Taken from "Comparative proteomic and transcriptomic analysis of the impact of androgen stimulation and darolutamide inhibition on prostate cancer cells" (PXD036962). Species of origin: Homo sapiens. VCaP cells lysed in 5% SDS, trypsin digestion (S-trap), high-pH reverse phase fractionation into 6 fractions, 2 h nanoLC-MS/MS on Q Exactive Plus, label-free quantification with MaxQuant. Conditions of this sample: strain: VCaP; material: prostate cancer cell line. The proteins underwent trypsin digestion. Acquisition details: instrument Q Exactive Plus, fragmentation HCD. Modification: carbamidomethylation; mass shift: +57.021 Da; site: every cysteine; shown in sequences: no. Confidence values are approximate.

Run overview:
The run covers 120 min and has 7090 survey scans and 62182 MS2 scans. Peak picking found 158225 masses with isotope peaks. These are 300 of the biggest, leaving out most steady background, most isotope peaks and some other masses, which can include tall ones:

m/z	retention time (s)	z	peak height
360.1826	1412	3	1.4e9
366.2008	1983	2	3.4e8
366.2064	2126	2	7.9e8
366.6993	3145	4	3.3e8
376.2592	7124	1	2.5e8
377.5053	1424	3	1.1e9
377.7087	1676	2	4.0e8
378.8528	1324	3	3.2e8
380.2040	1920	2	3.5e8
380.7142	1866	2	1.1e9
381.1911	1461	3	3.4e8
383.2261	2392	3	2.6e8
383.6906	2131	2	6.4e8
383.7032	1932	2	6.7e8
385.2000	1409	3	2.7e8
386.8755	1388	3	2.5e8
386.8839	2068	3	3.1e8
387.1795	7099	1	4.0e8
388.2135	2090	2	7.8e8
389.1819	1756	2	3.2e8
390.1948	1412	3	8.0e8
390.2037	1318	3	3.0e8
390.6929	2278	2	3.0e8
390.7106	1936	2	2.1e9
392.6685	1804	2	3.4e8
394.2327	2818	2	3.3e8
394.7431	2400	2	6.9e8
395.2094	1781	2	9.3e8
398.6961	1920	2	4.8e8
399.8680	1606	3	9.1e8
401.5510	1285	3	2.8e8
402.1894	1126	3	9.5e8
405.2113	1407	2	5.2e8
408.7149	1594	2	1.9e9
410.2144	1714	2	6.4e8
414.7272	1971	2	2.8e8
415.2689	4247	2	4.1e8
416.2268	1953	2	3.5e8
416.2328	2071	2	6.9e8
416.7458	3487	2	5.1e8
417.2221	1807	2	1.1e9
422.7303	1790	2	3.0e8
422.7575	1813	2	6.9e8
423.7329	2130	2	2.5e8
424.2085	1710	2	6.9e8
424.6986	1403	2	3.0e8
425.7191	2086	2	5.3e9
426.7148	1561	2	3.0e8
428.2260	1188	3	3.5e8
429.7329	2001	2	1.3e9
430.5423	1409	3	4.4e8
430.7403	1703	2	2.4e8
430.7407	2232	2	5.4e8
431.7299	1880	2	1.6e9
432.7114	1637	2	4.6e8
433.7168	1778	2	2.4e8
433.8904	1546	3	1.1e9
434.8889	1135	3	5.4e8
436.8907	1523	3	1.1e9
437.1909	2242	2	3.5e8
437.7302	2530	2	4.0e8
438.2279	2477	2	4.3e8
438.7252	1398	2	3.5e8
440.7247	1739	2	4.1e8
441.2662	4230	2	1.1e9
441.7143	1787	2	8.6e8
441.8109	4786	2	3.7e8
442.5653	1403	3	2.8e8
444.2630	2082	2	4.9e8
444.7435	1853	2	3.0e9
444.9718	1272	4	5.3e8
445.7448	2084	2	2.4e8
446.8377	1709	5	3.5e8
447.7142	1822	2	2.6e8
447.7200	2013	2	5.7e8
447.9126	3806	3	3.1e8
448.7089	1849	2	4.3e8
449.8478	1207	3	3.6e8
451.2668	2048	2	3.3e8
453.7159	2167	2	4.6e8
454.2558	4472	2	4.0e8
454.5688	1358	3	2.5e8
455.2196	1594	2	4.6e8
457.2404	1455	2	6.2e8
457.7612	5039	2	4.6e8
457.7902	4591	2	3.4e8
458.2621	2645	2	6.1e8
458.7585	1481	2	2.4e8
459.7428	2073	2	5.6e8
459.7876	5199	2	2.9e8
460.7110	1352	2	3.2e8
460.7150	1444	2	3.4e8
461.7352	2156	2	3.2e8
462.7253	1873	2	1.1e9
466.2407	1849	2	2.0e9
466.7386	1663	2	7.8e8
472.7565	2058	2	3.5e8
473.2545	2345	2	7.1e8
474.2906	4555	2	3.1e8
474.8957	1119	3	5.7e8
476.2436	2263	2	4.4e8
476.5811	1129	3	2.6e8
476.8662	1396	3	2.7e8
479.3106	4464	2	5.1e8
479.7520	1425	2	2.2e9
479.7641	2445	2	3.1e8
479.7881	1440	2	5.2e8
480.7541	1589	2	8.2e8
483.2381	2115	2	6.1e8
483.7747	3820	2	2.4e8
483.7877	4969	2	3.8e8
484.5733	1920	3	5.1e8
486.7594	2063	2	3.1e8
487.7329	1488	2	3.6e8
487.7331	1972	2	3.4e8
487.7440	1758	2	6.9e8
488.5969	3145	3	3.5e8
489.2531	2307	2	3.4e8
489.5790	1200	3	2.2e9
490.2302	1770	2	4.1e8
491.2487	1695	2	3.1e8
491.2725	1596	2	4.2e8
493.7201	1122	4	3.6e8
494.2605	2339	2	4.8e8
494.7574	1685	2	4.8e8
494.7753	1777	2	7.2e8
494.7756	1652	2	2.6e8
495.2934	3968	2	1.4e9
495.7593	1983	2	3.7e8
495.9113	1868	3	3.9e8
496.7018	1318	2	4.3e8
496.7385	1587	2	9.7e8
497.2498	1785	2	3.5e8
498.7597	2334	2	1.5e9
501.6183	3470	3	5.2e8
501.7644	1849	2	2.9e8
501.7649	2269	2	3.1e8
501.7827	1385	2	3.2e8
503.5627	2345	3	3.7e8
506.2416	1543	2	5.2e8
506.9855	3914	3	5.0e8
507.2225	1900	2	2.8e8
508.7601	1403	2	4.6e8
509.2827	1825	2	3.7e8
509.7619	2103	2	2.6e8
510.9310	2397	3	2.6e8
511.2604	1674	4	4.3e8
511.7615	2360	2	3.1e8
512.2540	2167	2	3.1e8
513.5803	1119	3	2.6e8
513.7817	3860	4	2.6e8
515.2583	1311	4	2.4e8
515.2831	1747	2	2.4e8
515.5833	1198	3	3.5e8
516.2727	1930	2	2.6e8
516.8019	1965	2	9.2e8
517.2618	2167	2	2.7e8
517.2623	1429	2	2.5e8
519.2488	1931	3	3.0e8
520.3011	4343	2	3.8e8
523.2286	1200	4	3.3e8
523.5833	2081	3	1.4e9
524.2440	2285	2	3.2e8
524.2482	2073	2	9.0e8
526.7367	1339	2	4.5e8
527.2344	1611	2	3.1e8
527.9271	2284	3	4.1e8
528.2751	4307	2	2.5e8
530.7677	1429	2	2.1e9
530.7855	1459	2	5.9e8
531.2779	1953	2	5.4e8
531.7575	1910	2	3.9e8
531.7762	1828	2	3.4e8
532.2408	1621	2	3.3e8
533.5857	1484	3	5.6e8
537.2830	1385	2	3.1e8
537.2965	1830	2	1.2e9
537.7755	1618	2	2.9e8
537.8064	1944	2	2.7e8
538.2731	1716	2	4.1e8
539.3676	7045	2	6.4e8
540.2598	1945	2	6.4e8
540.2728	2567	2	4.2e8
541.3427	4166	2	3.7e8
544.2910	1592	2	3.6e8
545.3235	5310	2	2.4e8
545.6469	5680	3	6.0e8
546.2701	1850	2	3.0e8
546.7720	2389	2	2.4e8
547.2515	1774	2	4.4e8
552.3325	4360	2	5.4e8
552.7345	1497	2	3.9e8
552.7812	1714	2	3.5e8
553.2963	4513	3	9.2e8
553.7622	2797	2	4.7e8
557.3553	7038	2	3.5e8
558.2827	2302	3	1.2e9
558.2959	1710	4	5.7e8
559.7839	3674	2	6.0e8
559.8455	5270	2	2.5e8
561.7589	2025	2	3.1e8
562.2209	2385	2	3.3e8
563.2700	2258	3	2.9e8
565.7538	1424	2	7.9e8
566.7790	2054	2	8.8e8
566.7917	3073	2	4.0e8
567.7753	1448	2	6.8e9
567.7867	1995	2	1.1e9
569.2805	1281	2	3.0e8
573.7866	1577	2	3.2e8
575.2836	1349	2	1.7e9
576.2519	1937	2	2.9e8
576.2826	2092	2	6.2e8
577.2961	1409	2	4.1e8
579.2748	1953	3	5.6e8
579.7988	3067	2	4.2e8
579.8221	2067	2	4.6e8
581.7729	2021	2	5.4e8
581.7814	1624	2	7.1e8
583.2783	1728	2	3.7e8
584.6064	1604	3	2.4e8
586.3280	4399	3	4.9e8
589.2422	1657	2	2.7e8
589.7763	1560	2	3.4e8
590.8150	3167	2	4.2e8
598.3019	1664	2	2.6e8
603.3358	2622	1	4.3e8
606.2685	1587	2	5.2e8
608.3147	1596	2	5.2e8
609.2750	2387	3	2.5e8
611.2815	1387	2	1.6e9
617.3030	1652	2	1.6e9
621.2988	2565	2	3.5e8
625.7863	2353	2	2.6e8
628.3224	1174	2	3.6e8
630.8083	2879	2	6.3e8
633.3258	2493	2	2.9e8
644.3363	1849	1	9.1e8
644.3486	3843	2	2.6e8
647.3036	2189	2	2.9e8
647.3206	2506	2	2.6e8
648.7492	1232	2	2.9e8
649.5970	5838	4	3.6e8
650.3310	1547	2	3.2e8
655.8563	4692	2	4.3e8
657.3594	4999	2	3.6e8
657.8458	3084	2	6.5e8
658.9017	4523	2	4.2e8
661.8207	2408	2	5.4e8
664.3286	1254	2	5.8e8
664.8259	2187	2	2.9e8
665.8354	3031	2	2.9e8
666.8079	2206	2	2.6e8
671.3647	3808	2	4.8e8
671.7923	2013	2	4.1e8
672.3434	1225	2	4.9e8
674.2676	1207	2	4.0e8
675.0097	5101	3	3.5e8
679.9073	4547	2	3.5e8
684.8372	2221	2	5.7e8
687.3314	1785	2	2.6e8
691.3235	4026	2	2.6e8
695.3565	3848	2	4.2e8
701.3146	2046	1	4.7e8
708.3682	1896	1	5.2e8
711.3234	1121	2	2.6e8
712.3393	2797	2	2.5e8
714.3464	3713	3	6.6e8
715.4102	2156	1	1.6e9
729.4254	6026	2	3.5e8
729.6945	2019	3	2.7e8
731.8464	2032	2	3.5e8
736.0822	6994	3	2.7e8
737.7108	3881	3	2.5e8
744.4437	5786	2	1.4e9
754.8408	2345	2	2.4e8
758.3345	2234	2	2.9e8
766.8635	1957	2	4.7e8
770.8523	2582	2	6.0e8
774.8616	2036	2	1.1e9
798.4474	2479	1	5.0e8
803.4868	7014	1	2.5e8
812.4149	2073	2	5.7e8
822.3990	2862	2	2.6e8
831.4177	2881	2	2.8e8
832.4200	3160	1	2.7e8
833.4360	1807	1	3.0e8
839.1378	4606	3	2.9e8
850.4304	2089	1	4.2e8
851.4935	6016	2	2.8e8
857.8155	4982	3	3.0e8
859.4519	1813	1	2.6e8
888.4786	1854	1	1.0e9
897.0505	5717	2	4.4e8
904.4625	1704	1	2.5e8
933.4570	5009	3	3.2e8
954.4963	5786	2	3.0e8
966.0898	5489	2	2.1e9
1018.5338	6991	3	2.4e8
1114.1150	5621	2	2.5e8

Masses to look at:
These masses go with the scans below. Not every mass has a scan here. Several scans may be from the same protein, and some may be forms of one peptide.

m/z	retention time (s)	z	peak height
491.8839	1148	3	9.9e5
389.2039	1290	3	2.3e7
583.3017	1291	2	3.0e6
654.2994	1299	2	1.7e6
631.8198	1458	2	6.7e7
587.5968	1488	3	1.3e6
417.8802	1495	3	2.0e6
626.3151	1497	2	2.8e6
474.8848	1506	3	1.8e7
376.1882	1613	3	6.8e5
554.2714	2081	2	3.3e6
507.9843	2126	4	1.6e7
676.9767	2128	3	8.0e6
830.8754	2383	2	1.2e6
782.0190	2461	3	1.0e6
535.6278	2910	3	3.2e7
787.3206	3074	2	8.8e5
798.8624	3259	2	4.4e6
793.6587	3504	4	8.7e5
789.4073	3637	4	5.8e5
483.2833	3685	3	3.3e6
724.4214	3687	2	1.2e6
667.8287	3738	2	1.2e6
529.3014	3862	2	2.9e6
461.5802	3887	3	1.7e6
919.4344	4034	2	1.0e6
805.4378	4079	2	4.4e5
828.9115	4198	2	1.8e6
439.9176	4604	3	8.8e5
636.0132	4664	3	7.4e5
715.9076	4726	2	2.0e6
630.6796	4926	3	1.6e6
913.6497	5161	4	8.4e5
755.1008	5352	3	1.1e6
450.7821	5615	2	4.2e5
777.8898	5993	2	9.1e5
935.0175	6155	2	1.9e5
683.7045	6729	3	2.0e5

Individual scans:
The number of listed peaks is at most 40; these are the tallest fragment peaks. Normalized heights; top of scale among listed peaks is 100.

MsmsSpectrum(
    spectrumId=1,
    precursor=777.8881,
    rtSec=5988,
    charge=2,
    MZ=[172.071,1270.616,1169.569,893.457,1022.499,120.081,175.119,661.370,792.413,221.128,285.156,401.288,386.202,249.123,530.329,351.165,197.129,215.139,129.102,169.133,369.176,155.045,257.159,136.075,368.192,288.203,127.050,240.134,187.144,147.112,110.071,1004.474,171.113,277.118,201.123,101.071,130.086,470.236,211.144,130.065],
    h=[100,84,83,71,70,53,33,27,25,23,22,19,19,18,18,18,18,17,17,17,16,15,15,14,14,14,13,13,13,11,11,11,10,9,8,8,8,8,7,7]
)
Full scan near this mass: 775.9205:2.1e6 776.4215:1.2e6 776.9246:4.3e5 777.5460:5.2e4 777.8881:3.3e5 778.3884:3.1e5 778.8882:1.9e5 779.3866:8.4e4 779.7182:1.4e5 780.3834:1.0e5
Sequence: GNITFETMMEILR
Confidence in the match: almost certain, 99%
From: Secernin-3 (SCRN3, Q0VDG4)
Fragment assignments:
mz,ion
120.081,imm F
155.045,b2-NH3+
172.071,b2+
175.119,y1+
187.144,int IT-CO
197.129,int IT-H2O
215.139,int IT
221.128,int TF-CO
249.123,int TF
257.159,a3+
277.118,int FE
285.156,b3+
288.203,y2+
368.192,b4-H2O+
369.176,b4-NH3+
386.202,b4+
401.288,y3+
530.329,y4+
661.370,y5+
792.413,y6+
893.457,y7+
1022.499,y8+
1169.569,y9+
1270.616,y10+

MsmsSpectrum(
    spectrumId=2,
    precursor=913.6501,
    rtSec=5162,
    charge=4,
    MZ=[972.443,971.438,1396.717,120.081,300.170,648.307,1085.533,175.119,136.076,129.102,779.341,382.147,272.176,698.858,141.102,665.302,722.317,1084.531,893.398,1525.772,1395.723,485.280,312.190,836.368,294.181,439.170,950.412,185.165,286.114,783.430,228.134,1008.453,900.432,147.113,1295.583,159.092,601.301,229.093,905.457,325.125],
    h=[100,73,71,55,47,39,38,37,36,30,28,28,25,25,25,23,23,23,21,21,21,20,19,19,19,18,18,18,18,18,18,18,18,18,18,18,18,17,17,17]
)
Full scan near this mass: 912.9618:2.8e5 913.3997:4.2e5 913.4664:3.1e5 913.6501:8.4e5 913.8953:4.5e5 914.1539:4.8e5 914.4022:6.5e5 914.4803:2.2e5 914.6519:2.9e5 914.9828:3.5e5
Sequence: N[Deamidated]GGQETIEM[Oxidation]VKGGHQTSESCRGAGHHHTLDSCR at M+1
Confidence in the match: less likely, 10%
Also possible: NGGQETIEM[Oxidation]VKGGHQTSESCRGAGHHHTLDSCR at M+2, less likely, 10%; NGGQETIEM[Oxidation]VKGGHQ[Deamidated]TSESCRGAGHHHTLDSCR at M+1, less likely, 10%; NGGQ[Deamidated]ETIEM[Oxidation]VKGGHQTSESCRGAGHHHTLDSCR at M+1, less likely, 5%; something unlisted, more likely than not, 65%
From: Desmocollin-2 (DSC2, Q02487), if the peptide is right
Fragment assignments (first sequence):
mz,ion
175.119,y1+
665.302,y12-H2O++

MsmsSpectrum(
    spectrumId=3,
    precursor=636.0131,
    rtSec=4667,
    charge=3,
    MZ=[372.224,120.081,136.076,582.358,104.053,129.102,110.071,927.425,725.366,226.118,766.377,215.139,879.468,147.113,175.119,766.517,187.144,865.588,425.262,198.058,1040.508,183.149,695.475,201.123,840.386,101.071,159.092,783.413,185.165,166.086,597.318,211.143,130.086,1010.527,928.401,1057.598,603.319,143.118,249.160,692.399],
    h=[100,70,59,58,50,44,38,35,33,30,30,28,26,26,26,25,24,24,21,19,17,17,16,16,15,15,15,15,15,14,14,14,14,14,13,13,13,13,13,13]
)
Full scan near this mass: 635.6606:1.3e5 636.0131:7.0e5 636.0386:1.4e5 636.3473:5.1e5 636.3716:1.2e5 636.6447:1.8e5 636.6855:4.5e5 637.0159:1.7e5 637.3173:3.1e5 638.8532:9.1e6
Sequence: M[Oxidation]KDVLYLMNSIPLPQK
Confidence in the match: highly likely, 90%
From: Intermembrane lipid transfer protein VPS13C (VPS13C, Q709C8)
Fragment assignments:
mz,ion
101.071,imm Q
104.053,imm M
129.102,y1-H2O+
130.086,y1-NH3+
136.076,imm Y
147.113,y1+
372.224,y3+
582.358,y5+
603.319,b5+
766.377,b6+
879.468,b7+
1010.527,y9-NH3+

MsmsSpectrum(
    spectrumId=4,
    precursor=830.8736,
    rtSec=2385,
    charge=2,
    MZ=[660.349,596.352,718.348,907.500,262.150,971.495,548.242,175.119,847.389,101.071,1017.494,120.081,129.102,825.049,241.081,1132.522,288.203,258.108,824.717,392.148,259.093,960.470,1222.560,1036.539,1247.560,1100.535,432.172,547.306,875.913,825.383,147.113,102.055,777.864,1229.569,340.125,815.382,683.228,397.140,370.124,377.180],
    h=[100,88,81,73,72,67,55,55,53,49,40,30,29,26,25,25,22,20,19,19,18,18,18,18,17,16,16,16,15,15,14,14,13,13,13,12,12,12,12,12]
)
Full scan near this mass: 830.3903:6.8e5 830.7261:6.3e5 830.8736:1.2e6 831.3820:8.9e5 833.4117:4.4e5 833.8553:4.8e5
Sequence: GGGGGQDNGLEGLGNDSR at M+1
Confidence in the match: highly likely, 90%
From: U1 small nuclear ribonucleoprotein 70 kDa (SNRNP70, P08621)
Fragment assignments:
mz,ion
101.071,imm Q
102.055,imm E
175.119,y1+
262.150,y2+
377.180,y3+
548.242,y5+
718.348,y7+
847.389,y8+
960.470,y9+
1017.494,y10+

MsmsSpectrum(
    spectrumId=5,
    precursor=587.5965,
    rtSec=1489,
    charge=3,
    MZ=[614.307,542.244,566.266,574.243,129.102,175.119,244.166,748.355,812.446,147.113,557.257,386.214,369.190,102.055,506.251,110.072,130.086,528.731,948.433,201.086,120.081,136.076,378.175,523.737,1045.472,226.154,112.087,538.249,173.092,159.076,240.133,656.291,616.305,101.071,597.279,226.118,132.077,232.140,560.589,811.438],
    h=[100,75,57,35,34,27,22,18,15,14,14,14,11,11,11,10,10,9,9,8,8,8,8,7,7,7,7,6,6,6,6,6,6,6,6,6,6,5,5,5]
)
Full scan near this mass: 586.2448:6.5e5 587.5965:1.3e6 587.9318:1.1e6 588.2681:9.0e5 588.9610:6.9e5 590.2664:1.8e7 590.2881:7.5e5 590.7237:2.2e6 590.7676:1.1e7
Sequence: M[Oxidation]REDRDVNDPMPNR
Confidence in the match: about even, 60%
Also possible: something unlisted, about even, 40%
From: N-acetylgalactosaminyltransferase 7 (GALNT7, Q86SF2), if the peptide is right
Fragment assignments:
mz,ion
102.055,imm E
112.087,imm R-NH3
175.119,y1+
369.190,y3-NH3+
386.214,y3+
566.266,precursor-CH4SO+++
574.243,b9++
597.279,y5-NH3+
614.307,y5+
656.291,y11-NH3++

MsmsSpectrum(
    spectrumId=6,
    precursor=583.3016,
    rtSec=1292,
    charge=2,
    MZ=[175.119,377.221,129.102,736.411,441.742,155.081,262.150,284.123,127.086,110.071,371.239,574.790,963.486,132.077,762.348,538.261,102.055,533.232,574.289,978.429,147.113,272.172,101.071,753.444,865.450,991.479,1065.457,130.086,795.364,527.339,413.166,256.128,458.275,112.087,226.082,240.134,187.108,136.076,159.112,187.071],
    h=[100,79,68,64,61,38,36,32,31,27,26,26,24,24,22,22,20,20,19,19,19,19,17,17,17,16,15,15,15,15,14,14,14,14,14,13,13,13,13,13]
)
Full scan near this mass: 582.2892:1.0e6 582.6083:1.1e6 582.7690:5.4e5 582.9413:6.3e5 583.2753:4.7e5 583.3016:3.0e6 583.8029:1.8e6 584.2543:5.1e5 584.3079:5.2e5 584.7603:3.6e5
Sequence: GPEEPERPVR
Confidence in the match: almost certain, 99%
From: Protein TASOR (TASOR, Q9UK61)
Fragment assignments:
mz,ion
102.055,imm E
112.087,imm R-NH3
127.086,a2+
155.081,b2+
175.119,y1+
256.128,a3+
284.123,b3+
371.239,y3+
377.221,y6++
413.166,b4+
441.742,y7++
527.339,y4+
574.790,precursor-NH3++
736.411,y6-NH3+
795.364,b7+
865.450,y7-NH3+
963.486,a9+
991.479,b9+

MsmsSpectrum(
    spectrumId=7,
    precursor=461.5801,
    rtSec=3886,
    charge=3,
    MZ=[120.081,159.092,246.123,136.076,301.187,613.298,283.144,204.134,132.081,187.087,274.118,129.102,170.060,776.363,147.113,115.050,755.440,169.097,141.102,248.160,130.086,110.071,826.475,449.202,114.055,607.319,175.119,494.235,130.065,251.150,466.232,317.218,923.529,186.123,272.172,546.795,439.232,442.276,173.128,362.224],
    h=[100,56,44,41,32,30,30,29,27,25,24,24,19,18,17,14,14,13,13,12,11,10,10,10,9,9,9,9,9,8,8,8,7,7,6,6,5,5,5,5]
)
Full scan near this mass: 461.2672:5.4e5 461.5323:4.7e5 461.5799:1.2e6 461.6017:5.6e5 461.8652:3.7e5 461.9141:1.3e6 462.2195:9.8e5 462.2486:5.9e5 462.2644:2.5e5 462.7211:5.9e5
Sequence: SWWPATSHIIGK
Confidence in the match: almost certain, 98%
From: Methionine--tRNA ligase, mitochondrial (MARS2, Q96GW9)
Fragment assignments:
mz,ion
110.071,imm H
129.102,y1-H2O+
130.086,y1-NH3+
147.113,y1+
159.092,imm W
186.123,y2-H2O+
204.134,y2+
246.123,a2+
274.118,b2+
317.218,y3+
439.232,int TSHI
494.235,int PATSH
546.795,y10-NH3++
607.319,int PATSHI
755.440,y7+
826.475,y8+
923.529,y9+

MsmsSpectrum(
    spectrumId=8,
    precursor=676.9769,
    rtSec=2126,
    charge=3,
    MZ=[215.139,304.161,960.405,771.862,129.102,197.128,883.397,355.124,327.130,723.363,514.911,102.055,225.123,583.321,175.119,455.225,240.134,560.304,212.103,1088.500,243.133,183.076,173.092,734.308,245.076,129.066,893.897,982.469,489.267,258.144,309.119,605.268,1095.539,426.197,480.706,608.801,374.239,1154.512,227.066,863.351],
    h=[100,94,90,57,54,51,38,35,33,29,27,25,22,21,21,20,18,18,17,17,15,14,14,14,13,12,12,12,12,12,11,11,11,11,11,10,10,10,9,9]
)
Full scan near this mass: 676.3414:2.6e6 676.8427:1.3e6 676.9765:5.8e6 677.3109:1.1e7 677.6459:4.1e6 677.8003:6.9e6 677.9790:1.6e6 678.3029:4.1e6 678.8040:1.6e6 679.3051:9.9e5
Sequence: EIEDPNDKKPEEWDER
Confidence in the match: almost certain, 99%
From: Calmegin (CLGN, O14967)
Fragment assignments:
mz,ion
102.055,a1+
175.119,y1+
212.103,int PN
215.139,a2+
225.123,b2-H2O+
227.066,int ED-H2O
243.133,b2+
245.076,int ED
304.161,y2+
327.130,int DPN
455.225,int PNDK
480.706,y7++
583.321,int PNDKK
605.268,y4+
608.801,y9++
734.308,y5+
771.862,y12++
863.351,y6+
893.897,y14++
960.405,y7+
1088.500,y8+
Probably co-isolated: EAGDVCYADVQK, charge 2, m/z 677.80; its peaks: y3+ 374.239, y4+ 489.267, y5+ 560.304, y6+ 723.363, y7+ 883.397, y8+ 982.469, y10+ 1154.512

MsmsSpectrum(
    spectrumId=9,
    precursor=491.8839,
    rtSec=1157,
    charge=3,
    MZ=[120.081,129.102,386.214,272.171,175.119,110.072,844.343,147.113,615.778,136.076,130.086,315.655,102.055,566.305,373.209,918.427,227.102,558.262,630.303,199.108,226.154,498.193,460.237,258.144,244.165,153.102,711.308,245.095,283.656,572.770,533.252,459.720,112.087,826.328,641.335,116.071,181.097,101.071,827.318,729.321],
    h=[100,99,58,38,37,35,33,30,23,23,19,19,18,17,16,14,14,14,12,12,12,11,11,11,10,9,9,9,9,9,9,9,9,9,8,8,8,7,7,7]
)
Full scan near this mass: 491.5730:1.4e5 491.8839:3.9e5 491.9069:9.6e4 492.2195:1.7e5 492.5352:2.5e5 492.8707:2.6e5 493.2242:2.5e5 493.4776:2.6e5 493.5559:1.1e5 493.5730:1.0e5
Sequence: EDRDVNDPM[Oxidation]PNR
Confidence in the match: highly likely, 90%
From: N-acetylgalactosaminyltransferase 7 (GALNT7, Q86SF2)
Fragment assignments:
mz,ion
102.055,a1+
112.087,imm R-NH3
175.119,y1+
283.656,y5-CH4SO++
315.655,y5++
386.214,y3+
498.193,b4-H2O+
533.252,y4+
566.305,y5-CH4SO+
630.303,y5+
711.308,b6-H2O+
729.321,b6+
826.328,b7-H2O+
827.318,b7-NH3+
844.343,b7+

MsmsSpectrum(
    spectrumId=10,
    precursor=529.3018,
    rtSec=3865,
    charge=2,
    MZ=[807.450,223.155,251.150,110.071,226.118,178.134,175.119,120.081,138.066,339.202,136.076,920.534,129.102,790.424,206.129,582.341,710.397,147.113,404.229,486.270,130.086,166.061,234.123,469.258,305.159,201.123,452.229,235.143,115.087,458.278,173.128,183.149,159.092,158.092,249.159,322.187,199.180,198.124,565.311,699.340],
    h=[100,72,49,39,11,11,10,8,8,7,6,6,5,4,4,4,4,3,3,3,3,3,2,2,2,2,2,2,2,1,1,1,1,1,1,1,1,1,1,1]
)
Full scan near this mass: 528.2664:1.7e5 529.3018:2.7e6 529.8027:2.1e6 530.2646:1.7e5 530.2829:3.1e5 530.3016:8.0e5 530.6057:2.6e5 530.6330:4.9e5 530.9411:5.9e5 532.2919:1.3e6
Sequence: HLPQIFFR
Confidence in the match: almost certain, 99%
From: Ral GTPase-activating protein subunit beta (RALGAPB, Q86X10)
Fragment assignments:
mz,ion
110.071,imm H
120.081,imm F
158.092,y1-NH3+
175.119,y1+
198.124,int PQ-CO
223.155,a2+
226.118,int PQ
251.150,b2+
305.159,y2-NH3+
322.187,y2+
339.202,int LPQ
404.229,y6++
452.229,y3-NH3+
469.258,y3+
486.270,int PQIF
565.311,y4-NH3+
582.341,y4+
710.397,y5+
790.424,y6-NH3+
807.450,y6+
920.534,y7+

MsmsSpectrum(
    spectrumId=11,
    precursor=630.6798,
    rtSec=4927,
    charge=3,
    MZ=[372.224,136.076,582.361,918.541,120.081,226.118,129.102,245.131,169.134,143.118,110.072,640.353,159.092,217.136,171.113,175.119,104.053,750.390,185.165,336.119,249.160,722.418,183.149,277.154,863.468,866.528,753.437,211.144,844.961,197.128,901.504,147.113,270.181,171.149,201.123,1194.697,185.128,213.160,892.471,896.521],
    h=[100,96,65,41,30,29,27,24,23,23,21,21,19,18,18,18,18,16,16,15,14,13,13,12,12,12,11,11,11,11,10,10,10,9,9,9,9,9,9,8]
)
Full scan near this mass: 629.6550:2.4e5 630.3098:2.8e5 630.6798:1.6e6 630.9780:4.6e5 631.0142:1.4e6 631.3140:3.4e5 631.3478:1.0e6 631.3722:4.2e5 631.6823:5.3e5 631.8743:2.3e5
Relative to scan 3, this peptide measures about 16.00 Da lighter. The peaks in common include scan 3's y1+, y3+ and y5+. Shifted by that mass: that scan's b6+ to 750.390, b7+ to 863.468.
Sequence: MKDVLYLMNSIPLPQK
Confidence in the match: highly likely, 90%
From: Intermembrane lipid transfer protein VPS13C (VPS13C, Q709C8)
Fragment assignments:
mz,ion
104.053,imm M
129.102,y1-H2O+
136.076,imm Y
147.113,y1+
372.224,y3+
582.361,y5+
750.390,b6+
863.468,b7+
896.521,y8+

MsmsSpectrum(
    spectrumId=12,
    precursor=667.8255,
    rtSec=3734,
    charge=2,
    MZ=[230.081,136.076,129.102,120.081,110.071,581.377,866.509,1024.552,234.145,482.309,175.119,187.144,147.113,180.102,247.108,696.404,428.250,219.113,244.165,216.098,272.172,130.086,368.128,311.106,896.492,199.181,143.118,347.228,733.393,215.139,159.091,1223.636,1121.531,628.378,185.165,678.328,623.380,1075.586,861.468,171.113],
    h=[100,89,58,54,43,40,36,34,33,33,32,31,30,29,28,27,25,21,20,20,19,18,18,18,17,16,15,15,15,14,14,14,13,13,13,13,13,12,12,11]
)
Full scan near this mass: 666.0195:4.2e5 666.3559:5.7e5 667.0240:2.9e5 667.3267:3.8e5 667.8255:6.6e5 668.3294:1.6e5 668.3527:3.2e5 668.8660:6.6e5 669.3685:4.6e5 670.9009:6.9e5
Sequence: YM[Oxidation]GAAAMYLISK
Confidence in the match: almost certain, 99%
From: Prostaglandin E synthase 2 (PTGES2, Q9H7Z7)
Fragment assignments:
mz,ion
129.102,y1-H2O+
130.086,y1-NH3+
136.076,imm Y
147.113,y1+
234.145,y2+
247.108,b2-CH4SO+
311.106,b2+
347.228,y3+
368.128,b3+
623.380,y5+
896.492,y8+
1024.552,y10+

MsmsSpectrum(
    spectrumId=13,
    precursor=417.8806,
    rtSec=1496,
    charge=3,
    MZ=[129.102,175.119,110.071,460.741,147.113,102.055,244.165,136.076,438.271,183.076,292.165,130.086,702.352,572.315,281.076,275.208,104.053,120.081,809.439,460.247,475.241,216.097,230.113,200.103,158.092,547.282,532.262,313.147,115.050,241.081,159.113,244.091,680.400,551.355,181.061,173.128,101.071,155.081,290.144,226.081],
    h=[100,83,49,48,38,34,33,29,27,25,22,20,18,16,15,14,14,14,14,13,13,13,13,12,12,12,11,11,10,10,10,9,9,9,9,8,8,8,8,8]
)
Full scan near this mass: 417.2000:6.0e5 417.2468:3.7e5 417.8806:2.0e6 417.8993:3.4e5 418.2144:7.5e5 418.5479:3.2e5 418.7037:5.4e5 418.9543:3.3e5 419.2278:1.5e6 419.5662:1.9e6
Sequence: NEAQEEIYKK
Confidence in the match: almost certain, 99%
From: Nucleolar GTP-binding protein 2 (GNL2, Q13823)
Fragment assignments:
mz,ion
101.071,imm Q
102.055,imm E
129.102,y1-H2O+
130.086,y1-NH3+
136.076,imm Y
147.113,y1+
216.097,a2+
226.081,b2-H2O+
244.091,b2+
275.208,y2+
438.271,y3+
460.247,y7-H2O++
460.741,y7-NH3++
551.355,y4+
680.400,y5+
809.439,y6+

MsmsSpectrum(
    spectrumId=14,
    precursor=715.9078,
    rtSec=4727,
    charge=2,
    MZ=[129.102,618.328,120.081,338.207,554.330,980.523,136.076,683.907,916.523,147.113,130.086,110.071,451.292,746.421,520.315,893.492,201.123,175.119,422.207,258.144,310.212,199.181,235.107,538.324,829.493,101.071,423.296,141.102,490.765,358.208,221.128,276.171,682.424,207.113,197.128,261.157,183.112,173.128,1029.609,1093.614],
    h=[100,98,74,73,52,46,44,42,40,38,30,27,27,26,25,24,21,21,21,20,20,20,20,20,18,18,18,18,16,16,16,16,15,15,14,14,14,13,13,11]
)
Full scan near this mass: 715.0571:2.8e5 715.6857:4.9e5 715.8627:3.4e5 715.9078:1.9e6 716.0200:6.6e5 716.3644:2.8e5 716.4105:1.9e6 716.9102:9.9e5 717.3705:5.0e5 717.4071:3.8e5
Sequence: [Gln->pyro-Glu]-QLLLSFKPVM[Oxidation]QK
Confidence in the match: almost certain, 99%
From: Eukaryotic translation initiation factor 4 gamma 2 (EIF4G2, P78344)
Fragment assignments:
mz,ion
101.071,imm Q
120.081,imm F
129.102,y1-H2O+
130.086,y1-NH3+
147.113,y1+
173.128,int LS-CO
183.112,int LS-H2O
197.128,a2+
201.123,int LS
207.113,b2-H2O+
235.107,int SF
258.144,y2-NH3+
276.171,int FK
310.212,a3+
338.207,b3+
358.208,y3-CH4SO+
422.207,y3+
423.296,a4+
451.292,b4+
490.765,y8++
520.315,b5-H2O+
538.324,b5+
554.330,y5-CH4SO+
618.328,y5+
682.424,y6-CH4SO+
683.907,precursor-CH4SO++
746.421,y6+
829.493,y7-CH4SO+
893.492,y7+
916.523,y8-CH4SO+
980.523,y8+
1029.609,y9-CH4SO+
1093.614,y9+

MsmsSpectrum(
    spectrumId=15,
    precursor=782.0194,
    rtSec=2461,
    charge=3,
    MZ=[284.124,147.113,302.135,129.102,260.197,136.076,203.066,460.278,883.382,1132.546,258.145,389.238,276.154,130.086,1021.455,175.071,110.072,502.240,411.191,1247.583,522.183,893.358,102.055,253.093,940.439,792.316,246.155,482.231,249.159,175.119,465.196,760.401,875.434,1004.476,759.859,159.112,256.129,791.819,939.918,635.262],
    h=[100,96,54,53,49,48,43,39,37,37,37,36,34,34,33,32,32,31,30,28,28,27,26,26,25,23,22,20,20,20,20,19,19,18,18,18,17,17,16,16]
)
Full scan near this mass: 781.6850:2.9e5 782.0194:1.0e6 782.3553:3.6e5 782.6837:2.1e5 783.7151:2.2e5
Sequence: DSVYIHDHEN[Deamidated]GAEDSNVALEK at M+1
Confidence in the match: highly likely, 90%
From: MAP kinase-activated protein kinase 5 (MAPKAPK5, Q8IW41)
Fragment assignments:
mz,ion
102.055,imm E
110.072,imm H
129.102,y1-H2O+
130.086,y1-NH3+
136.076,imm Y
147.113,y1+
175.071,a2+
203.066,b2+
253.093,int HD
258.145,y2-H2O+
276.154,y2+
284.124,b3-H2O+
302.135,b3+
389.238,y3+
460.278,y4+
465.196,b4+
792.316,b14++
875.434,y8+
883.382,y16++
939.918,y17++
1004.476,y9+
1021.455,y18++
1132.546,y11+
1247.583,y12+

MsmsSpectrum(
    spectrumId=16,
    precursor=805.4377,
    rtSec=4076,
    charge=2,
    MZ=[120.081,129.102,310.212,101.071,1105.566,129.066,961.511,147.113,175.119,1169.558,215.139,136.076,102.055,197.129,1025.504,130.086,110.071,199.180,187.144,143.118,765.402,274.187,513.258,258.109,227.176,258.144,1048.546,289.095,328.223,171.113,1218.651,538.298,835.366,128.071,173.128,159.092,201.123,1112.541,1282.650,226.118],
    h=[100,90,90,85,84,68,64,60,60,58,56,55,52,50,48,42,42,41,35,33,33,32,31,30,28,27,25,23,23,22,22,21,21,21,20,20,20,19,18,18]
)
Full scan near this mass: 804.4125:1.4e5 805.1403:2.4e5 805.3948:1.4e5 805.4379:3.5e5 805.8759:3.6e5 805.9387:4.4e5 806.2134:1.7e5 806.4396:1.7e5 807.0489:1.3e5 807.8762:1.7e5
Sequence: ITILGSPSM[Oxidation]GVYLSR
Confidence in the match: almost certain, 99%
From: Protein TASOR (TASOR, Q9UK61)
Fragment assignments:
mz,ion
136.076,imm Y
175.119,y1+
187.144,a2+
197.129,b2-H2O+
215.139,b2+
258.144,int LGS
310.212,b3-H2O+
328.223,b3+
513.258,y9++
538.298,y4+
961.511,y9-CH4SO+
1025.504,y9+
1048.546,y10-CH4SO+
1105.566,y11-CH4SO+
1112.541,y10+
1169.558,y11+
1218.651,y12-CH4SO+
1282.650,y12+

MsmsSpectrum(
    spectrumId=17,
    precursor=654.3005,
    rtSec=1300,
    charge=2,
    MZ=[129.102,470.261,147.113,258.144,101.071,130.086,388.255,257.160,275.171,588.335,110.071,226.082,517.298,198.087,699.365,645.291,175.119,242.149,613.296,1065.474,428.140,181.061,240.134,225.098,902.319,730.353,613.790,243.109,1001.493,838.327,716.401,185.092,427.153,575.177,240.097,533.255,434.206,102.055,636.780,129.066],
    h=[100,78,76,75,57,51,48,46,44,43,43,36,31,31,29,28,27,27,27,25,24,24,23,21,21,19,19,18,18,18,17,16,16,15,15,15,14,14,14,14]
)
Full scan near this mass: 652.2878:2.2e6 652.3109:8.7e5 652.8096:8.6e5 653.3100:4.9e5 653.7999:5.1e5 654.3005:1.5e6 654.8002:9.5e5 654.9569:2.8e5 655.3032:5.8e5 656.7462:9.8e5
Sequence: QNSDM[Oxidation]QAELQK
Confidence in the match: almost certain, 99%
From: Calcium-binding and coiled-coil domain-containing protein 2 (CALCOCO2, Q13137)
Fragment assignments:
mz,ion
101.071,a1+
102.055,imm E
129.102,y1-H2O+
130.086,y1-NH3+
147.113,y1+
225.098,b2-H2O+
226.082,b2-NH3+
242.149,int LQ
243.109,b2+
257.160,y2-H2O+
258.144,y2-NH3+
275.171,y2+
388.255,y3+
427.153,b4-H2O+
428.140,b4-NH3+
517.298,y4+
533.255,y9++
575.177,b5-NH3+
588.335,y5+
645.291,precursor-H2O++
699.365,y6-NH3+
716.401,y6+
902.319,b8-H2O+
1001.493,y9-CH4SO+
1065.474,y9+

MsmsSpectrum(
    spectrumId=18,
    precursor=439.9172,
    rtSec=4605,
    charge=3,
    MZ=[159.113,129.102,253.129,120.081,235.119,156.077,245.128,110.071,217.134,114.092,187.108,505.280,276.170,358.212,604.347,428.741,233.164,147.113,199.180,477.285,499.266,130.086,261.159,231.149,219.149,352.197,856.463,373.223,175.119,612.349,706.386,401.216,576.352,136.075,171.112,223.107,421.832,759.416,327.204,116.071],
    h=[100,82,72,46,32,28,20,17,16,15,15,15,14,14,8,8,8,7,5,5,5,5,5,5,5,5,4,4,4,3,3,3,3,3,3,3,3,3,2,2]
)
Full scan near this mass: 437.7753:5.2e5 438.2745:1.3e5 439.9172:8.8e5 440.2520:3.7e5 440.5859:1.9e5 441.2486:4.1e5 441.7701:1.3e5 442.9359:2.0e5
Sequence: SVFKPFIFVPH
Confidence in the match: almost certain, 99%
From: Secernin-3 (SCRN3, Q0VDG4)
Fragment assignments:
mz,ion
110.071,imm H
120.081,imm F
156.077,y1+
159.113,a2+
187.108,b2+
217.134,int PF-CO
233.164,int FI-CO
235.119,y2-H2O+
245.128,int PF
253.129,y2+
261.159,int FI
276.170,int FK
352.197,y3+
358.212,int PFI
373.223,int FKP
428.741,y7++
499.266,y4+
505.280,int PFIF
604.347,int PFIFV
612.349,y5+
706.386,b6+
759.416,y6+
856.463,y7+

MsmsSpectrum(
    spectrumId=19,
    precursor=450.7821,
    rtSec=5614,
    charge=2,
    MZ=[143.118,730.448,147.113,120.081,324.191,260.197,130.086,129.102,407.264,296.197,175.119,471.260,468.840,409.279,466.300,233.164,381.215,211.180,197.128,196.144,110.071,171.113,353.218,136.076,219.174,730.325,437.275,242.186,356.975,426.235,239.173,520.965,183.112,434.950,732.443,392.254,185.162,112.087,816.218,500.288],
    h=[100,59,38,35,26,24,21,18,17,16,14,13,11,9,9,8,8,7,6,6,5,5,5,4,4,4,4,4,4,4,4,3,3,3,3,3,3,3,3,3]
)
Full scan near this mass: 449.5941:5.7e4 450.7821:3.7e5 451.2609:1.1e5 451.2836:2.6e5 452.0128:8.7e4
Sequence: unidentified

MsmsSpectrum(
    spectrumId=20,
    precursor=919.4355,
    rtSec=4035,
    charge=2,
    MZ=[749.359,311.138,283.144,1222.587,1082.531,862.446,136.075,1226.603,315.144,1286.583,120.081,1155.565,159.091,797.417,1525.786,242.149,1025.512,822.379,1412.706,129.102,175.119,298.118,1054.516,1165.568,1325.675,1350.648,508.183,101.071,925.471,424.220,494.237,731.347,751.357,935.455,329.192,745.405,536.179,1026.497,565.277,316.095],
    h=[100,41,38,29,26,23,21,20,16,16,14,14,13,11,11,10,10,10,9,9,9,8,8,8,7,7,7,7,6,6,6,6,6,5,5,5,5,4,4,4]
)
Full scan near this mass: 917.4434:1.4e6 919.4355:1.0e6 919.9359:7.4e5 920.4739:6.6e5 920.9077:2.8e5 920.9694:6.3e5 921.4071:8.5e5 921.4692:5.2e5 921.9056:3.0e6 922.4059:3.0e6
Sequence: YFLQGM[Oxidation]GYIPSASMTR
Confidence in the match: almost certain, 99%
From: Protein NDRG3 (NDRG3, Q9UGV2)
Fragment assignments:
mz,ion
101.071,imm Q
120.081,imm F
136.075,imm Y
175.119,y1+
242.149,int LQ
283.144,a2+
311.138,b2+
424.220,b3+
494.237,y4+
565.277,y5+
731.347,y7-H2O+
749.359,y7+
862.446,y8+
1025.512,y9+
1082.531,y10+
1165.568,y11-CH4SO+
1222.587,y12-CH4SO+
1286.583,y12+
1350.648,y13-CH4SO+

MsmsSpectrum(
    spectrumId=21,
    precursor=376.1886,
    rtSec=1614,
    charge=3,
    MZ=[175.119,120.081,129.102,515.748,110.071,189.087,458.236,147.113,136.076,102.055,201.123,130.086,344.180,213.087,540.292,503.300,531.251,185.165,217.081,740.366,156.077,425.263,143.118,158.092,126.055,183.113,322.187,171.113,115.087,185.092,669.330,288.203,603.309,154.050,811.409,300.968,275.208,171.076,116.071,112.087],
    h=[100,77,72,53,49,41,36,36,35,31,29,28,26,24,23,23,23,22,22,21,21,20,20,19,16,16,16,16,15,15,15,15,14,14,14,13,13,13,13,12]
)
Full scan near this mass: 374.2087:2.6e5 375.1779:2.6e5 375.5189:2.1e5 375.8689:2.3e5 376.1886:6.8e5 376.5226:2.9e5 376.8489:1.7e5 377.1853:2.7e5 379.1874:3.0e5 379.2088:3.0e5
Sequence: SEVAAEN[Deamidated]HLR
Confidence in the match: almost certain, 99%
From: Protein disulfide-isomerase A5 (PDIA5, Q14554)
Fragment assignments:
mz,ion
102.055,imm E
110.071,imm H
112.087,imm R-NH3
158.092,y1-NH3+
175.119,y1+
189.087,a2+
217.081,b2+
288.203,y2+
425.263,y3+
540.292,y4+
669.330,y5+
740.366,y6+
811.409,y7+

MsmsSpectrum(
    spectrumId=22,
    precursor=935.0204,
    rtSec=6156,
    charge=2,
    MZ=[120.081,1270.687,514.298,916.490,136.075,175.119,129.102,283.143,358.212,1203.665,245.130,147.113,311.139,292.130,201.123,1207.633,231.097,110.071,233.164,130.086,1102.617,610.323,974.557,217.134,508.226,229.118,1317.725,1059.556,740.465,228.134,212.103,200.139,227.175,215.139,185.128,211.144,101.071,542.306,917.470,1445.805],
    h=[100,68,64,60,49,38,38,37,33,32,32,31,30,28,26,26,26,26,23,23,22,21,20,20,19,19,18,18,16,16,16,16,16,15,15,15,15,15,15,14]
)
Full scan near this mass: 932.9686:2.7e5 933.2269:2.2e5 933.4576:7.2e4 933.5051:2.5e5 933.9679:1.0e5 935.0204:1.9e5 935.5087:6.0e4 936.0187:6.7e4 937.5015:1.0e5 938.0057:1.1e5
Sequence: YFLELTQSFIIPLER
Confidence in the match: highly likely, 90%
From: Protein DENND6A (DENND6A, Q8IWF6)
Fragment assignments:
mz,ion
101.071,imm Q
120.081,imm F
136.075,imm Y
175.119,y1+
283.143,a2+
311.139,b2+
514.298,y4+
740.465,y6+
974.557,y8+
1102.617,y9+
1203.665,y10+
1445.805,y12+

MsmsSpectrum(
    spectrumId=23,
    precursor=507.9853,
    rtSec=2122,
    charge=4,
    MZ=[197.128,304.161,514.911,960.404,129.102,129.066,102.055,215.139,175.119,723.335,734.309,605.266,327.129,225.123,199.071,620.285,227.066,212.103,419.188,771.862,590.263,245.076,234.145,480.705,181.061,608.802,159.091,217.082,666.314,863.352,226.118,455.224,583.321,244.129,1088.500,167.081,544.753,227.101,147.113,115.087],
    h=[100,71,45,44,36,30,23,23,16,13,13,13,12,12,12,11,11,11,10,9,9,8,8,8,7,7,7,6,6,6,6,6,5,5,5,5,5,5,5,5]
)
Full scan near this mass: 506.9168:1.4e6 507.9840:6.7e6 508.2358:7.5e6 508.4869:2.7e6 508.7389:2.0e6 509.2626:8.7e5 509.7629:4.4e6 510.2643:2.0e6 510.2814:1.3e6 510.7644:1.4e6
The same neutral mass as scan 8, in a different charge state and at about the same time. Shared peaks include that scan's y4+, y5+, y6+, y7+, y7++, y8+, y9++ and y12++.
Sequence: EIEDPNDKKPEEWDER
Confidence in the match: almost certain, 99%
From: Calmegin (CLGN, O14967)
Fragment assignments:
mz,ion
102.055,a1+
159.091,imm W
175.119,y1+
212.103,int PN
215.139,a2+
217.082,int ED-CO
225.123,b2-H2O+
227.066,int ED-H2O
227.101,int PE
244.129,int DK
245.076,int ED
304.161,y2+
327.129,int DPN
419.188,y3+
455.224,int PNDK
480.705,y7++
514.911,y12+++
544.753,y8++
583.321,int PNDKK
605.266,y4+
608.802,y9++
666.314,y10++
723.335,y11++
734.309,y5+
771.862,y12++
863.352,y6+
960.404,y7+
1088.500,y8+

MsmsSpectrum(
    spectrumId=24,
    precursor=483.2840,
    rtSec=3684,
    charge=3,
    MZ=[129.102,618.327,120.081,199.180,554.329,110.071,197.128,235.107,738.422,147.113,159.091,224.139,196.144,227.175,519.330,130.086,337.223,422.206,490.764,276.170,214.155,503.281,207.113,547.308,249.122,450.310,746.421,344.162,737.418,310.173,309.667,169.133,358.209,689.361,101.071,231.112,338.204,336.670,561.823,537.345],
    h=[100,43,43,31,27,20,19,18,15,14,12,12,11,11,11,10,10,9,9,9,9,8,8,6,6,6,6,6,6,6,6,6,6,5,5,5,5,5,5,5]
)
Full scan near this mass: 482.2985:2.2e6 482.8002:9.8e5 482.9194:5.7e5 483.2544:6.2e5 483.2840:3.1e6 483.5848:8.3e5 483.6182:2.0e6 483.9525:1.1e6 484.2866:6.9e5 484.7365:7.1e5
Compared with scan 14, this peptide measures about 17.03 Da heavier. Shared peaks include that scan's y1+, y3+, y5+, y6+ and y8++.
Sequence: QLLLSFKPVM[Oxidation]QK
Confidence in the match: almost certain, 99%
From: Eukaryotic translation initiation factor 4 gamma 2 (EIF4G2, P78344)
Fragment assignments:
mz,ion
101.071,a1+
120.081,imm F
129.102,y1-H2O+
130.086,y1-NH3+
147.113,y1+
214.155,a2+
224.139,b2-H2O+
309.667,y5++
337.223,b3-H2O+
338.204,b3-NH3+
344.162,int PVM[Oxidation]
358.209,y3-CH4SO+
422.206,y3+
450.310,b4-H2O+
490.764,y8++
547.308,y9++
554.329,y5-CH4SO+
618.327,y5+
746.421,y6+

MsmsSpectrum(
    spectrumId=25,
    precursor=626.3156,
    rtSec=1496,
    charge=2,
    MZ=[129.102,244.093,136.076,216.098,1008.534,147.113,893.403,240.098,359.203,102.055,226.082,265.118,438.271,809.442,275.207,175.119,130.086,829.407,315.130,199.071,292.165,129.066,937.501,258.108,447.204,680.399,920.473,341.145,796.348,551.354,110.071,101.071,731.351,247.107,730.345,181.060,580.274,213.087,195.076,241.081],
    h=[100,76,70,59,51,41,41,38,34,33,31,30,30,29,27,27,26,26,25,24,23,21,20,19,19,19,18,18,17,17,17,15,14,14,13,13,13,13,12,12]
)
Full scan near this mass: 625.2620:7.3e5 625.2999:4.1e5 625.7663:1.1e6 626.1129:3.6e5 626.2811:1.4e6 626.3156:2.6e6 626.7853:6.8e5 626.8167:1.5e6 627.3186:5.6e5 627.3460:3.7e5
Same neutral mass as scan 13, at another charge and at about the same time. Recurring here: that scan's b2+, y1+, y2+, y3+, y4+, y5+ and y6+.
Sequence: NEAQEEIYKK
Confidence in the match: almost certain, 99%
From: Nucleolar GTP-binding protein 2 (GNL2, Q13823)
Fragment assignments:
mz,ion
101.071,imm Q
102.055,imm E
129.102,y1-H2O+
130.086,y1-NH3+
136.076,imm Y
147.113,y1+
216.098,a2+
226.082,b2-H2O+
240.098,int QE-H2O
244.093,b2+
258.108,int QE
275.207,y2+
292.165,int YK
315.130,b3+
438.271,y3+
551.354,y4+
680.399,y5+
796.348,b7-H2O+
809.442,y6+
920.473,y7-NH3+
937.501,y7+
1008.534,y8+

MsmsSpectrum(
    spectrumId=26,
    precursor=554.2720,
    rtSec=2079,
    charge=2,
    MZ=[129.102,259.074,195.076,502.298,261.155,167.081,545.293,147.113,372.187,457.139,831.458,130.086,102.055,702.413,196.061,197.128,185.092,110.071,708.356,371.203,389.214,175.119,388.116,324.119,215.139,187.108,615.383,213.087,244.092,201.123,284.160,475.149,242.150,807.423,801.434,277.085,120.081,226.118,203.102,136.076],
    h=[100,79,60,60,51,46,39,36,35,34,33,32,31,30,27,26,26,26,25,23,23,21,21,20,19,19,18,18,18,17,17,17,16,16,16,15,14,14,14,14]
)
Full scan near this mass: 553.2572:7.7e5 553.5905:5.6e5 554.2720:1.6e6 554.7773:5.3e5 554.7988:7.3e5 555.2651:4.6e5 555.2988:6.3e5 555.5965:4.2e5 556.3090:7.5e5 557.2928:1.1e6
Sequence: EM[Oxidation]ESILQNK
Confidence in the match: almost certain, 99%
From: Secernin-3 (SCRN3, Q0VDG4)
Fragment assignments:
mz,ion
102.055,a1+
129.102,y1-H2O+
130.086,y1-NH3+
147.113,y1+
201.123,int SI
213.087,b2-CH4SO+
242.150,int LQ
259.074,b2-H2O+
261.155,y2+
277.085,b2+
371.203,y3-H2O+
372.187,y3-NH3+
388.116,b3-H2O+
389.214,y3+
475.149,b4-H2O+
502.298,y4+
615.383,y5+
702.413,y6+
831.458,y7+

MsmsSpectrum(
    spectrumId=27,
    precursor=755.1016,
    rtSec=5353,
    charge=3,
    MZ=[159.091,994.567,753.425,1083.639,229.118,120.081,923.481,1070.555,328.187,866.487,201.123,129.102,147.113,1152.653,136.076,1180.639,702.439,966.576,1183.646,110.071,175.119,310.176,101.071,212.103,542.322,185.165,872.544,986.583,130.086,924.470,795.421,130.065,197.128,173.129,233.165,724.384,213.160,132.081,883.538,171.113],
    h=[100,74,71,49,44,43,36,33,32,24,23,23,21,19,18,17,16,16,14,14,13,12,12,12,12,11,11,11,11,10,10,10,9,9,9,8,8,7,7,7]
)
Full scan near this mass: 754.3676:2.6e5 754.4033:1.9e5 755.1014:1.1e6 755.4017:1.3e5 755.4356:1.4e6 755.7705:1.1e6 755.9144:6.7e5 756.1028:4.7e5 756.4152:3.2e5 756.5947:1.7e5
Sequence: RPLVTADIQWPNGITLDLIK
Confidence in the match: highly likely, 90%
From: Very low-density lipoprotein receptor (VLDLR, P98155)
Fragment assignments:
mz,ion
101.071,imm Q
129.102,y1-H2O+
130.086,y1-NH3+
147.113,y1+
159.091,imm W
171.113,int GI
173.129,int VT-CO
175.119,b3-H2O++
185.165,int LV-CO
201.123,int VT
212.103,int PN
213.160,int LV
542.322,y10++
702.439,y6+
753.425,b7+
872.544,y8+
966.576,a9+
986.583,y9+
994.567,b9+
1083.639,y10+
1152.653,a10+
1180.639,b10+
Probably co-isolated: EVVIFGAASELFTK, charge 2, m/z 755.91; its peaks: b2+ 229.118, b3+ 328.187, y6+ 724.384, y7+ 795.421, y9+ 923.481, y10+ 1070.555

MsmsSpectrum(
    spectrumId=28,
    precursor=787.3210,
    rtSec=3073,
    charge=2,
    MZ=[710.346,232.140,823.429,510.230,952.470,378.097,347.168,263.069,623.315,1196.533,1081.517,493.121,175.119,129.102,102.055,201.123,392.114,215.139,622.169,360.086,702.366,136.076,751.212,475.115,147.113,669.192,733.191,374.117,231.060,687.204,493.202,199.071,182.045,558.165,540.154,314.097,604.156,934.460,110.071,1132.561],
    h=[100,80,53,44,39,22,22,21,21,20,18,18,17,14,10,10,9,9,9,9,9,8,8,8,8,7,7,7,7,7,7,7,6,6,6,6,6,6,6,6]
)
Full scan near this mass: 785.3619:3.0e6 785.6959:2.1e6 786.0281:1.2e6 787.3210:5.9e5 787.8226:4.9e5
Sequence: DDM[Oxidation]DEEISIYDGR
Confidence in the match: almost certain, 99%
From: Calmegin (CLGN, O14967)
Fragment assignments:
mz,ion
102.055,imm E
136.076,imm Y
175.119,y1+
201.123,int IS
231.060,b2+
232.140,y2+
263.069,int DM[Oxidation]
314.097,b3-CH4SO+
347.168,y3+
360.086,b3-H2O+
374.117,int DEE
378.097,b3+
392.114,int M[Oxidation]DE
475.115,b4-H2O+
493.121,b4+
493.202,y4-NH3+
510.230,y4+
558.165,b5-CH4SO+
604.156,b5-H2O+
622.169,b5+
623.315,y5+
710.346,y6+
733.191,b6-H2O+
751.212,b6+
823.429,y7+
934.460,y8-H2O+
952.470,y8+
1081.517,y9+
1196.533,y10+

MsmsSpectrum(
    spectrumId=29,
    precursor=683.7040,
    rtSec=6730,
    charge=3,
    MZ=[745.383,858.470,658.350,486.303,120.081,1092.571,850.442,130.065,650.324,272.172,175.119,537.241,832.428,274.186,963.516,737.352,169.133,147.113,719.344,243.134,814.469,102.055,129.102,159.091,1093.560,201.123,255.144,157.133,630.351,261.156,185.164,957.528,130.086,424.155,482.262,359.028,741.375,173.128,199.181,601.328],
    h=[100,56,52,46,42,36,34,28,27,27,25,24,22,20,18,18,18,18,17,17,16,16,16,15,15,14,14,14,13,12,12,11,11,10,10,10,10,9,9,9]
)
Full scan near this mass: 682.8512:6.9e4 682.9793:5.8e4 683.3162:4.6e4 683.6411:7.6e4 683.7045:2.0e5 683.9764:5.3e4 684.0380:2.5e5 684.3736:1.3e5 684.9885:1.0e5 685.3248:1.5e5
Sequence: DGHNLISLLEVLSGDTLPR
Confidence in the match: almost certain, 99%
From: Dystonin (DST, Q03001)
Fragment assignments:
mz,ion
102.055,imm E
173.128,int IS-CO
175.119,y1+
201.123,int IS
243.134,int LE
255.144,y2-NH3+
272.172,y2+
424.155,b4+
482.262,b9++
486.303,y4+
537.241,b5+
601.328,y5+
650.324,b6+
658.350,y6+
719.344,b7-H2O+
737.352,b7+
745.383,y7+
832.428,b8-H2O+
850.442,b8+
858.470,y8+
957.528,y9+
963.516,b9+
1092.571,b10+

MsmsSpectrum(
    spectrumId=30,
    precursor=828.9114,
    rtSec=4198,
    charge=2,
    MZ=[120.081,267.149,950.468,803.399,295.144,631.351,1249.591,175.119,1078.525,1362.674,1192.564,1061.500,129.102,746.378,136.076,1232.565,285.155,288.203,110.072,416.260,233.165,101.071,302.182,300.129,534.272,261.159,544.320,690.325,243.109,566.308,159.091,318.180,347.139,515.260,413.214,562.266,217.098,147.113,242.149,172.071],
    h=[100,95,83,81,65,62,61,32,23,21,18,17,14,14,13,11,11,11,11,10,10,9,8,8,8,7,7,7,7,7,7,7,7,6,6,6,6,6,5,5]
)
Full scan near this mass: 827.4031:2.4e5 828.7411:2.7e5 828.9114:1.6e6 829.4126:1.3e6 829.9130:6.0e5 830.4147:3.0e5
Sequence: FFLGNQFGDSQQLR
Confidence in the match: almost certain, 99%
From: Dystonin (DST, Q03001)
Fragment assignments:
mz,ion
101.071,imm Q
120.081,imm F
172.071,int GN
175.119,y1+
233.165,int FL-CO
242.149,int QL
243.109,int NQ
261.159,int FL
267.149,a2+
285.155,int LGN
288.203,y2+
295.144,b2+
300.129,int GNQ
318.180,int FLG
413.214,int LGNQ
416.260,y3+
544.320,y4+
562.266,b5-NH3+
631.351,y5+
690.325,b6-NH3+
746.378,y6+
803.399,y7+
950.468,y8+
1061.500,y9-NH3+
1078.525,y9+
1192.564,y10+
1232.565,y11-NH3+
1249.591,y11+
1362.674,y12+

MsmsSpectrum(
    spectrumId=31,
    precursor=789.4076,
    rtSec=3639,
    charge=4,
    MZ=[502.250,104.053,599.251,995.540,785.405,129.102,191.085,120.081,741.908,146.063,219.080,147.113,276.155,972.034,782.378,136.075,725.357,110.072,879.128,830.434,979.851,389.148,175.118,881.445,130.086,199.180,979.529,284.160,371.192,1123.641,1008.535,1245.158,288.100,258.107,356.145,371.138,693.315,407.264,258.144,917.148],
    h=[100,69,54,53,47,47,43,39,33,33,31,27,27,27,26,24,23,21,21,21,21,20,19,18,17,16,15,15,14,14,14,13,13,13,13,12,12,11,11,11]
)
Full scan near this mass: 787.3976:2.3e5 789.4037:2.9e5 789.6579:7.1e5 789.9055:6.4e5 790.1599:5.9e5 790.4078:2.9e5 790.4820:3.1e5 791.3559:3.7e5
Sequence: MSSTIFSTGGKDPLSANHSLKPLPSVPEEK
Confidence in the match: highly likely, 90%
From: Serine/threonine-protein kinase PAK 2 (PAK2, Q13177)
Fragment assignments:
mz,ion
104.053,imm M
110.072,imm H
120.081,imm F
129.102,y1-H2O+
130.086,y1-NH3+
147.113,y1+
191.085,a2+
219.080,b2+
258.144,y2-H2O+
276.155,y2+
284.160,int PSV
288.100,b3-H2O+
356.145,int PEE
389.148,b4-H2O+
502.250,y4+
782.378,b16-NH3++
785.405,y7+
879.128,y25+++
972.034,y18++
995.540,y9+
1008.535,y29+++
1123.641,y10+

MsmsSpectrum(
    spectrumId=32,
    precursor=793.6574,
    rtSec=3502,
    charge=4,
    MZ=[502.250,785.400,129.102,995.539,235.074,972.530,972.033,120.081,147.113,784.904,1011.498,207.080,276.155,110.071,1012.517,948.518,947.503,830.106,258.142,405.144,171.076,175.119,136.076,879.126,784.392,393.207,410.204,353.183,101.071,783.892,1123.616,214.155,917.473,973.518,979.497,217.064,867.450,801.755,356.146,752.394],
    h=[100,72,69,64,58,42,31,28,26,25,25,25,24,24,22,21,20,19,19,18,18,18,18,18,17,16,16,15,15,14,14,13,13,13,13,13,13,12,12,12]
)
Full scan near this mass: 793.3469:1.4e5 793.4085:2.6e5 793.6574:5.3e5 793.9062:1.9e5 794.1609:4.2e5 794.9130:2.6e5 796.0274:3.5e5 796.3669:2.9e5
Sequence: M[Oxidation]SSTIFSTGGKDPLSANHSLKPLPSVPEEK at M+1
Confidence in the match: about even, 55%
Also possible: M[Oxidation]SSTIFSTGGKDPLSAN[Deamidated]HSLKPLPSVPEEK, less likely, 30%; something unlisted, less likely, 15%
From: Serine/threonine-protein kinase PAK 2 (PAK2, Q13177)
Fragment assignments (first sequence):
mz,ion
110.071,imm H
120.081,imm F
129.102,y1-H2O+
147.113,y1+
171.076,b2-CH4SO+
207.080,a2+
217.064,b2-H2O+
235.074,b2+
258.142,y2-H2O+
276.155,y2+
356.146,int PEE
393.207,y7++
405.144,b4-H2O+
502.250,y4+
785.400,y7+
830.106,y24+++
879.126,y25+++
972.033,y18++
972.530,y18++ 13C
995.539,y9+

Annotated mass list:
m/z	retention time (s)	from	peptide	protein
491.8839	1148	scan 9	EDRDVNDPM[Oxidation]PNR	GALNT7
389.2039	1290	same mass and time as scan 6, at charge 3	GPEEPERPVR	TASOR
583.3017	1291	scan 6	GPEEPERPVR	TASOR
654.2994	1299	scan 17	QNSDM[Oxidation]QAELQK	CALCOCO2
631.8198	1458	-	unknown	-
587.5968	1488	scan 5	M[Oxidation]REDRDVNDPMPNR (uncertain)	GALNT7, if the peptide is right
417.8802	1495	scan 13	NEAQEEIYKK	GNL2
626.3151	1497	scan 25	NEAQEEIYKK	GNL2
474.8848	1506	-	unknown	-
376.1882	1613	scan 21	SEVAAEN[Deamidated]HLR	PDIA5
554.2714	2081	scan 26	EM[Oxidation]ESILQNK	SCRN3
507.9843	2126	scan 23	EIEDPNDKKPEEWDER	CLGN
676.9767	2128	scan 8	EIEDPNDKKPEEWDER	CLGN
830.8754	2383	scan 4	GGGGGQDNGLEGLGNDSR at M+1	SNRNP70
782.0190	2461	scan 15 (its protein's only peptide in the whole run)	DSVYIHDHEN[Deamidated]GAEDSNVALEK at M+1	MAPKAPK5 (rests on one peptide)
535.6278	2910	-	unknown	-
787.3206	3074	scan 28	DDM[Oxidation]DEEISIYDGR	CLGN
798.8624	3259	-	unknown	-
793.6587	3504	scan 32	M[Oxidation]SSTIFSTGGKDPLSANHSLKPLPSVPEEK at M+1 (uncertain)	PAK2
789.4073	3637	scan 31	MSSTIFSTGGKDPLSANHSLKPLPSVPEEK	PAK2
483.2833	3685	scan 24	QLLLSFKPVM[Oxidation]QK	EIF4G2
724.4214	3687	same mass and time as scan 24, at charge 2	QLLLSFKPVM[Oxidation]QK	EIF4G2
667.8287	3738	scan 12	YM[Oxidation]GAAAMYLISK	PTGES2
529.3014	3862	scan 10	HLPQIFFR	RALGAPB
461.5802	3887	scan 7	SWWPATSHIIGK	MARS2
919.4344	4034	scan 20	YFLQGM[Oxidation]GYIPSASMTR	NDRG3
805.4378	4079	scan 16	ITILGSPSM[Oxidation]GVYLSR	TASOR
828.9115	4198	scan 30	FFLGNQFGDSQQLR	DST
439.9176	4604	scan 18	SVFKPFIFVPH	SCRN3
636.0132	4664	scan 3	M[Oxidation]KDVLYLMNSIPLPQK	VPS13C
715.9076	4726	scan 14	[Gln->pyro-Glu]-QLLLSFKPVM[Oxidation]QK	EIF4G2
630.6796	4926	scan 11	MKDVLYLMNSIPLPQK	VPS13C
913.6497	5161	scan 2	N[Deamidated]GGQETIEM[Oxidation]VKGGHQTSESCRGAGHHHTLDSCR at M+1 (only a guess)	DSC2, if the peptide is right
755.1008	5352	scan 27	RPLVTADIQWPNGITLDLIK	VLDLR
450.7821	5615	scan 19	unknown	-
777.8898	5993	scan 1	GNITFETMMEILR	SCRN3
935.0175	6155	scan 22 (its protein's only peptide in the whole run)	YFLELTQSFIIPLER	DENND6A (rests on one peptide)
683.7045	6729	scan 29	DGHNLISLLEVLSGDTLPR	DST

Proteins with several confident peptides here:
- Scans 1, 18 and 26: 3 peptides of Secernin-3 (SCRN3, Q0VDG4). These scans cover residues 252-264, 307-317 and 384-392 of its 424 residues.
- Scans 6 and 16: 2 peptides of Protein TASOR (TASOR, Q9UK61). These scans cover residues 88-97 and 206-220 of its 1670 residues.
- Scans 8, 23 and 28: 2 peptides of Calmegin (CLGN, O14967). These scans cover residues 82-94 and 266-281 of its 610 residues.
- Scans 29 and 30: 2 peptides of Dystonin (DST, Q03001). These scans cover residues 65-83 and 7307-7320 of its 7570 residues.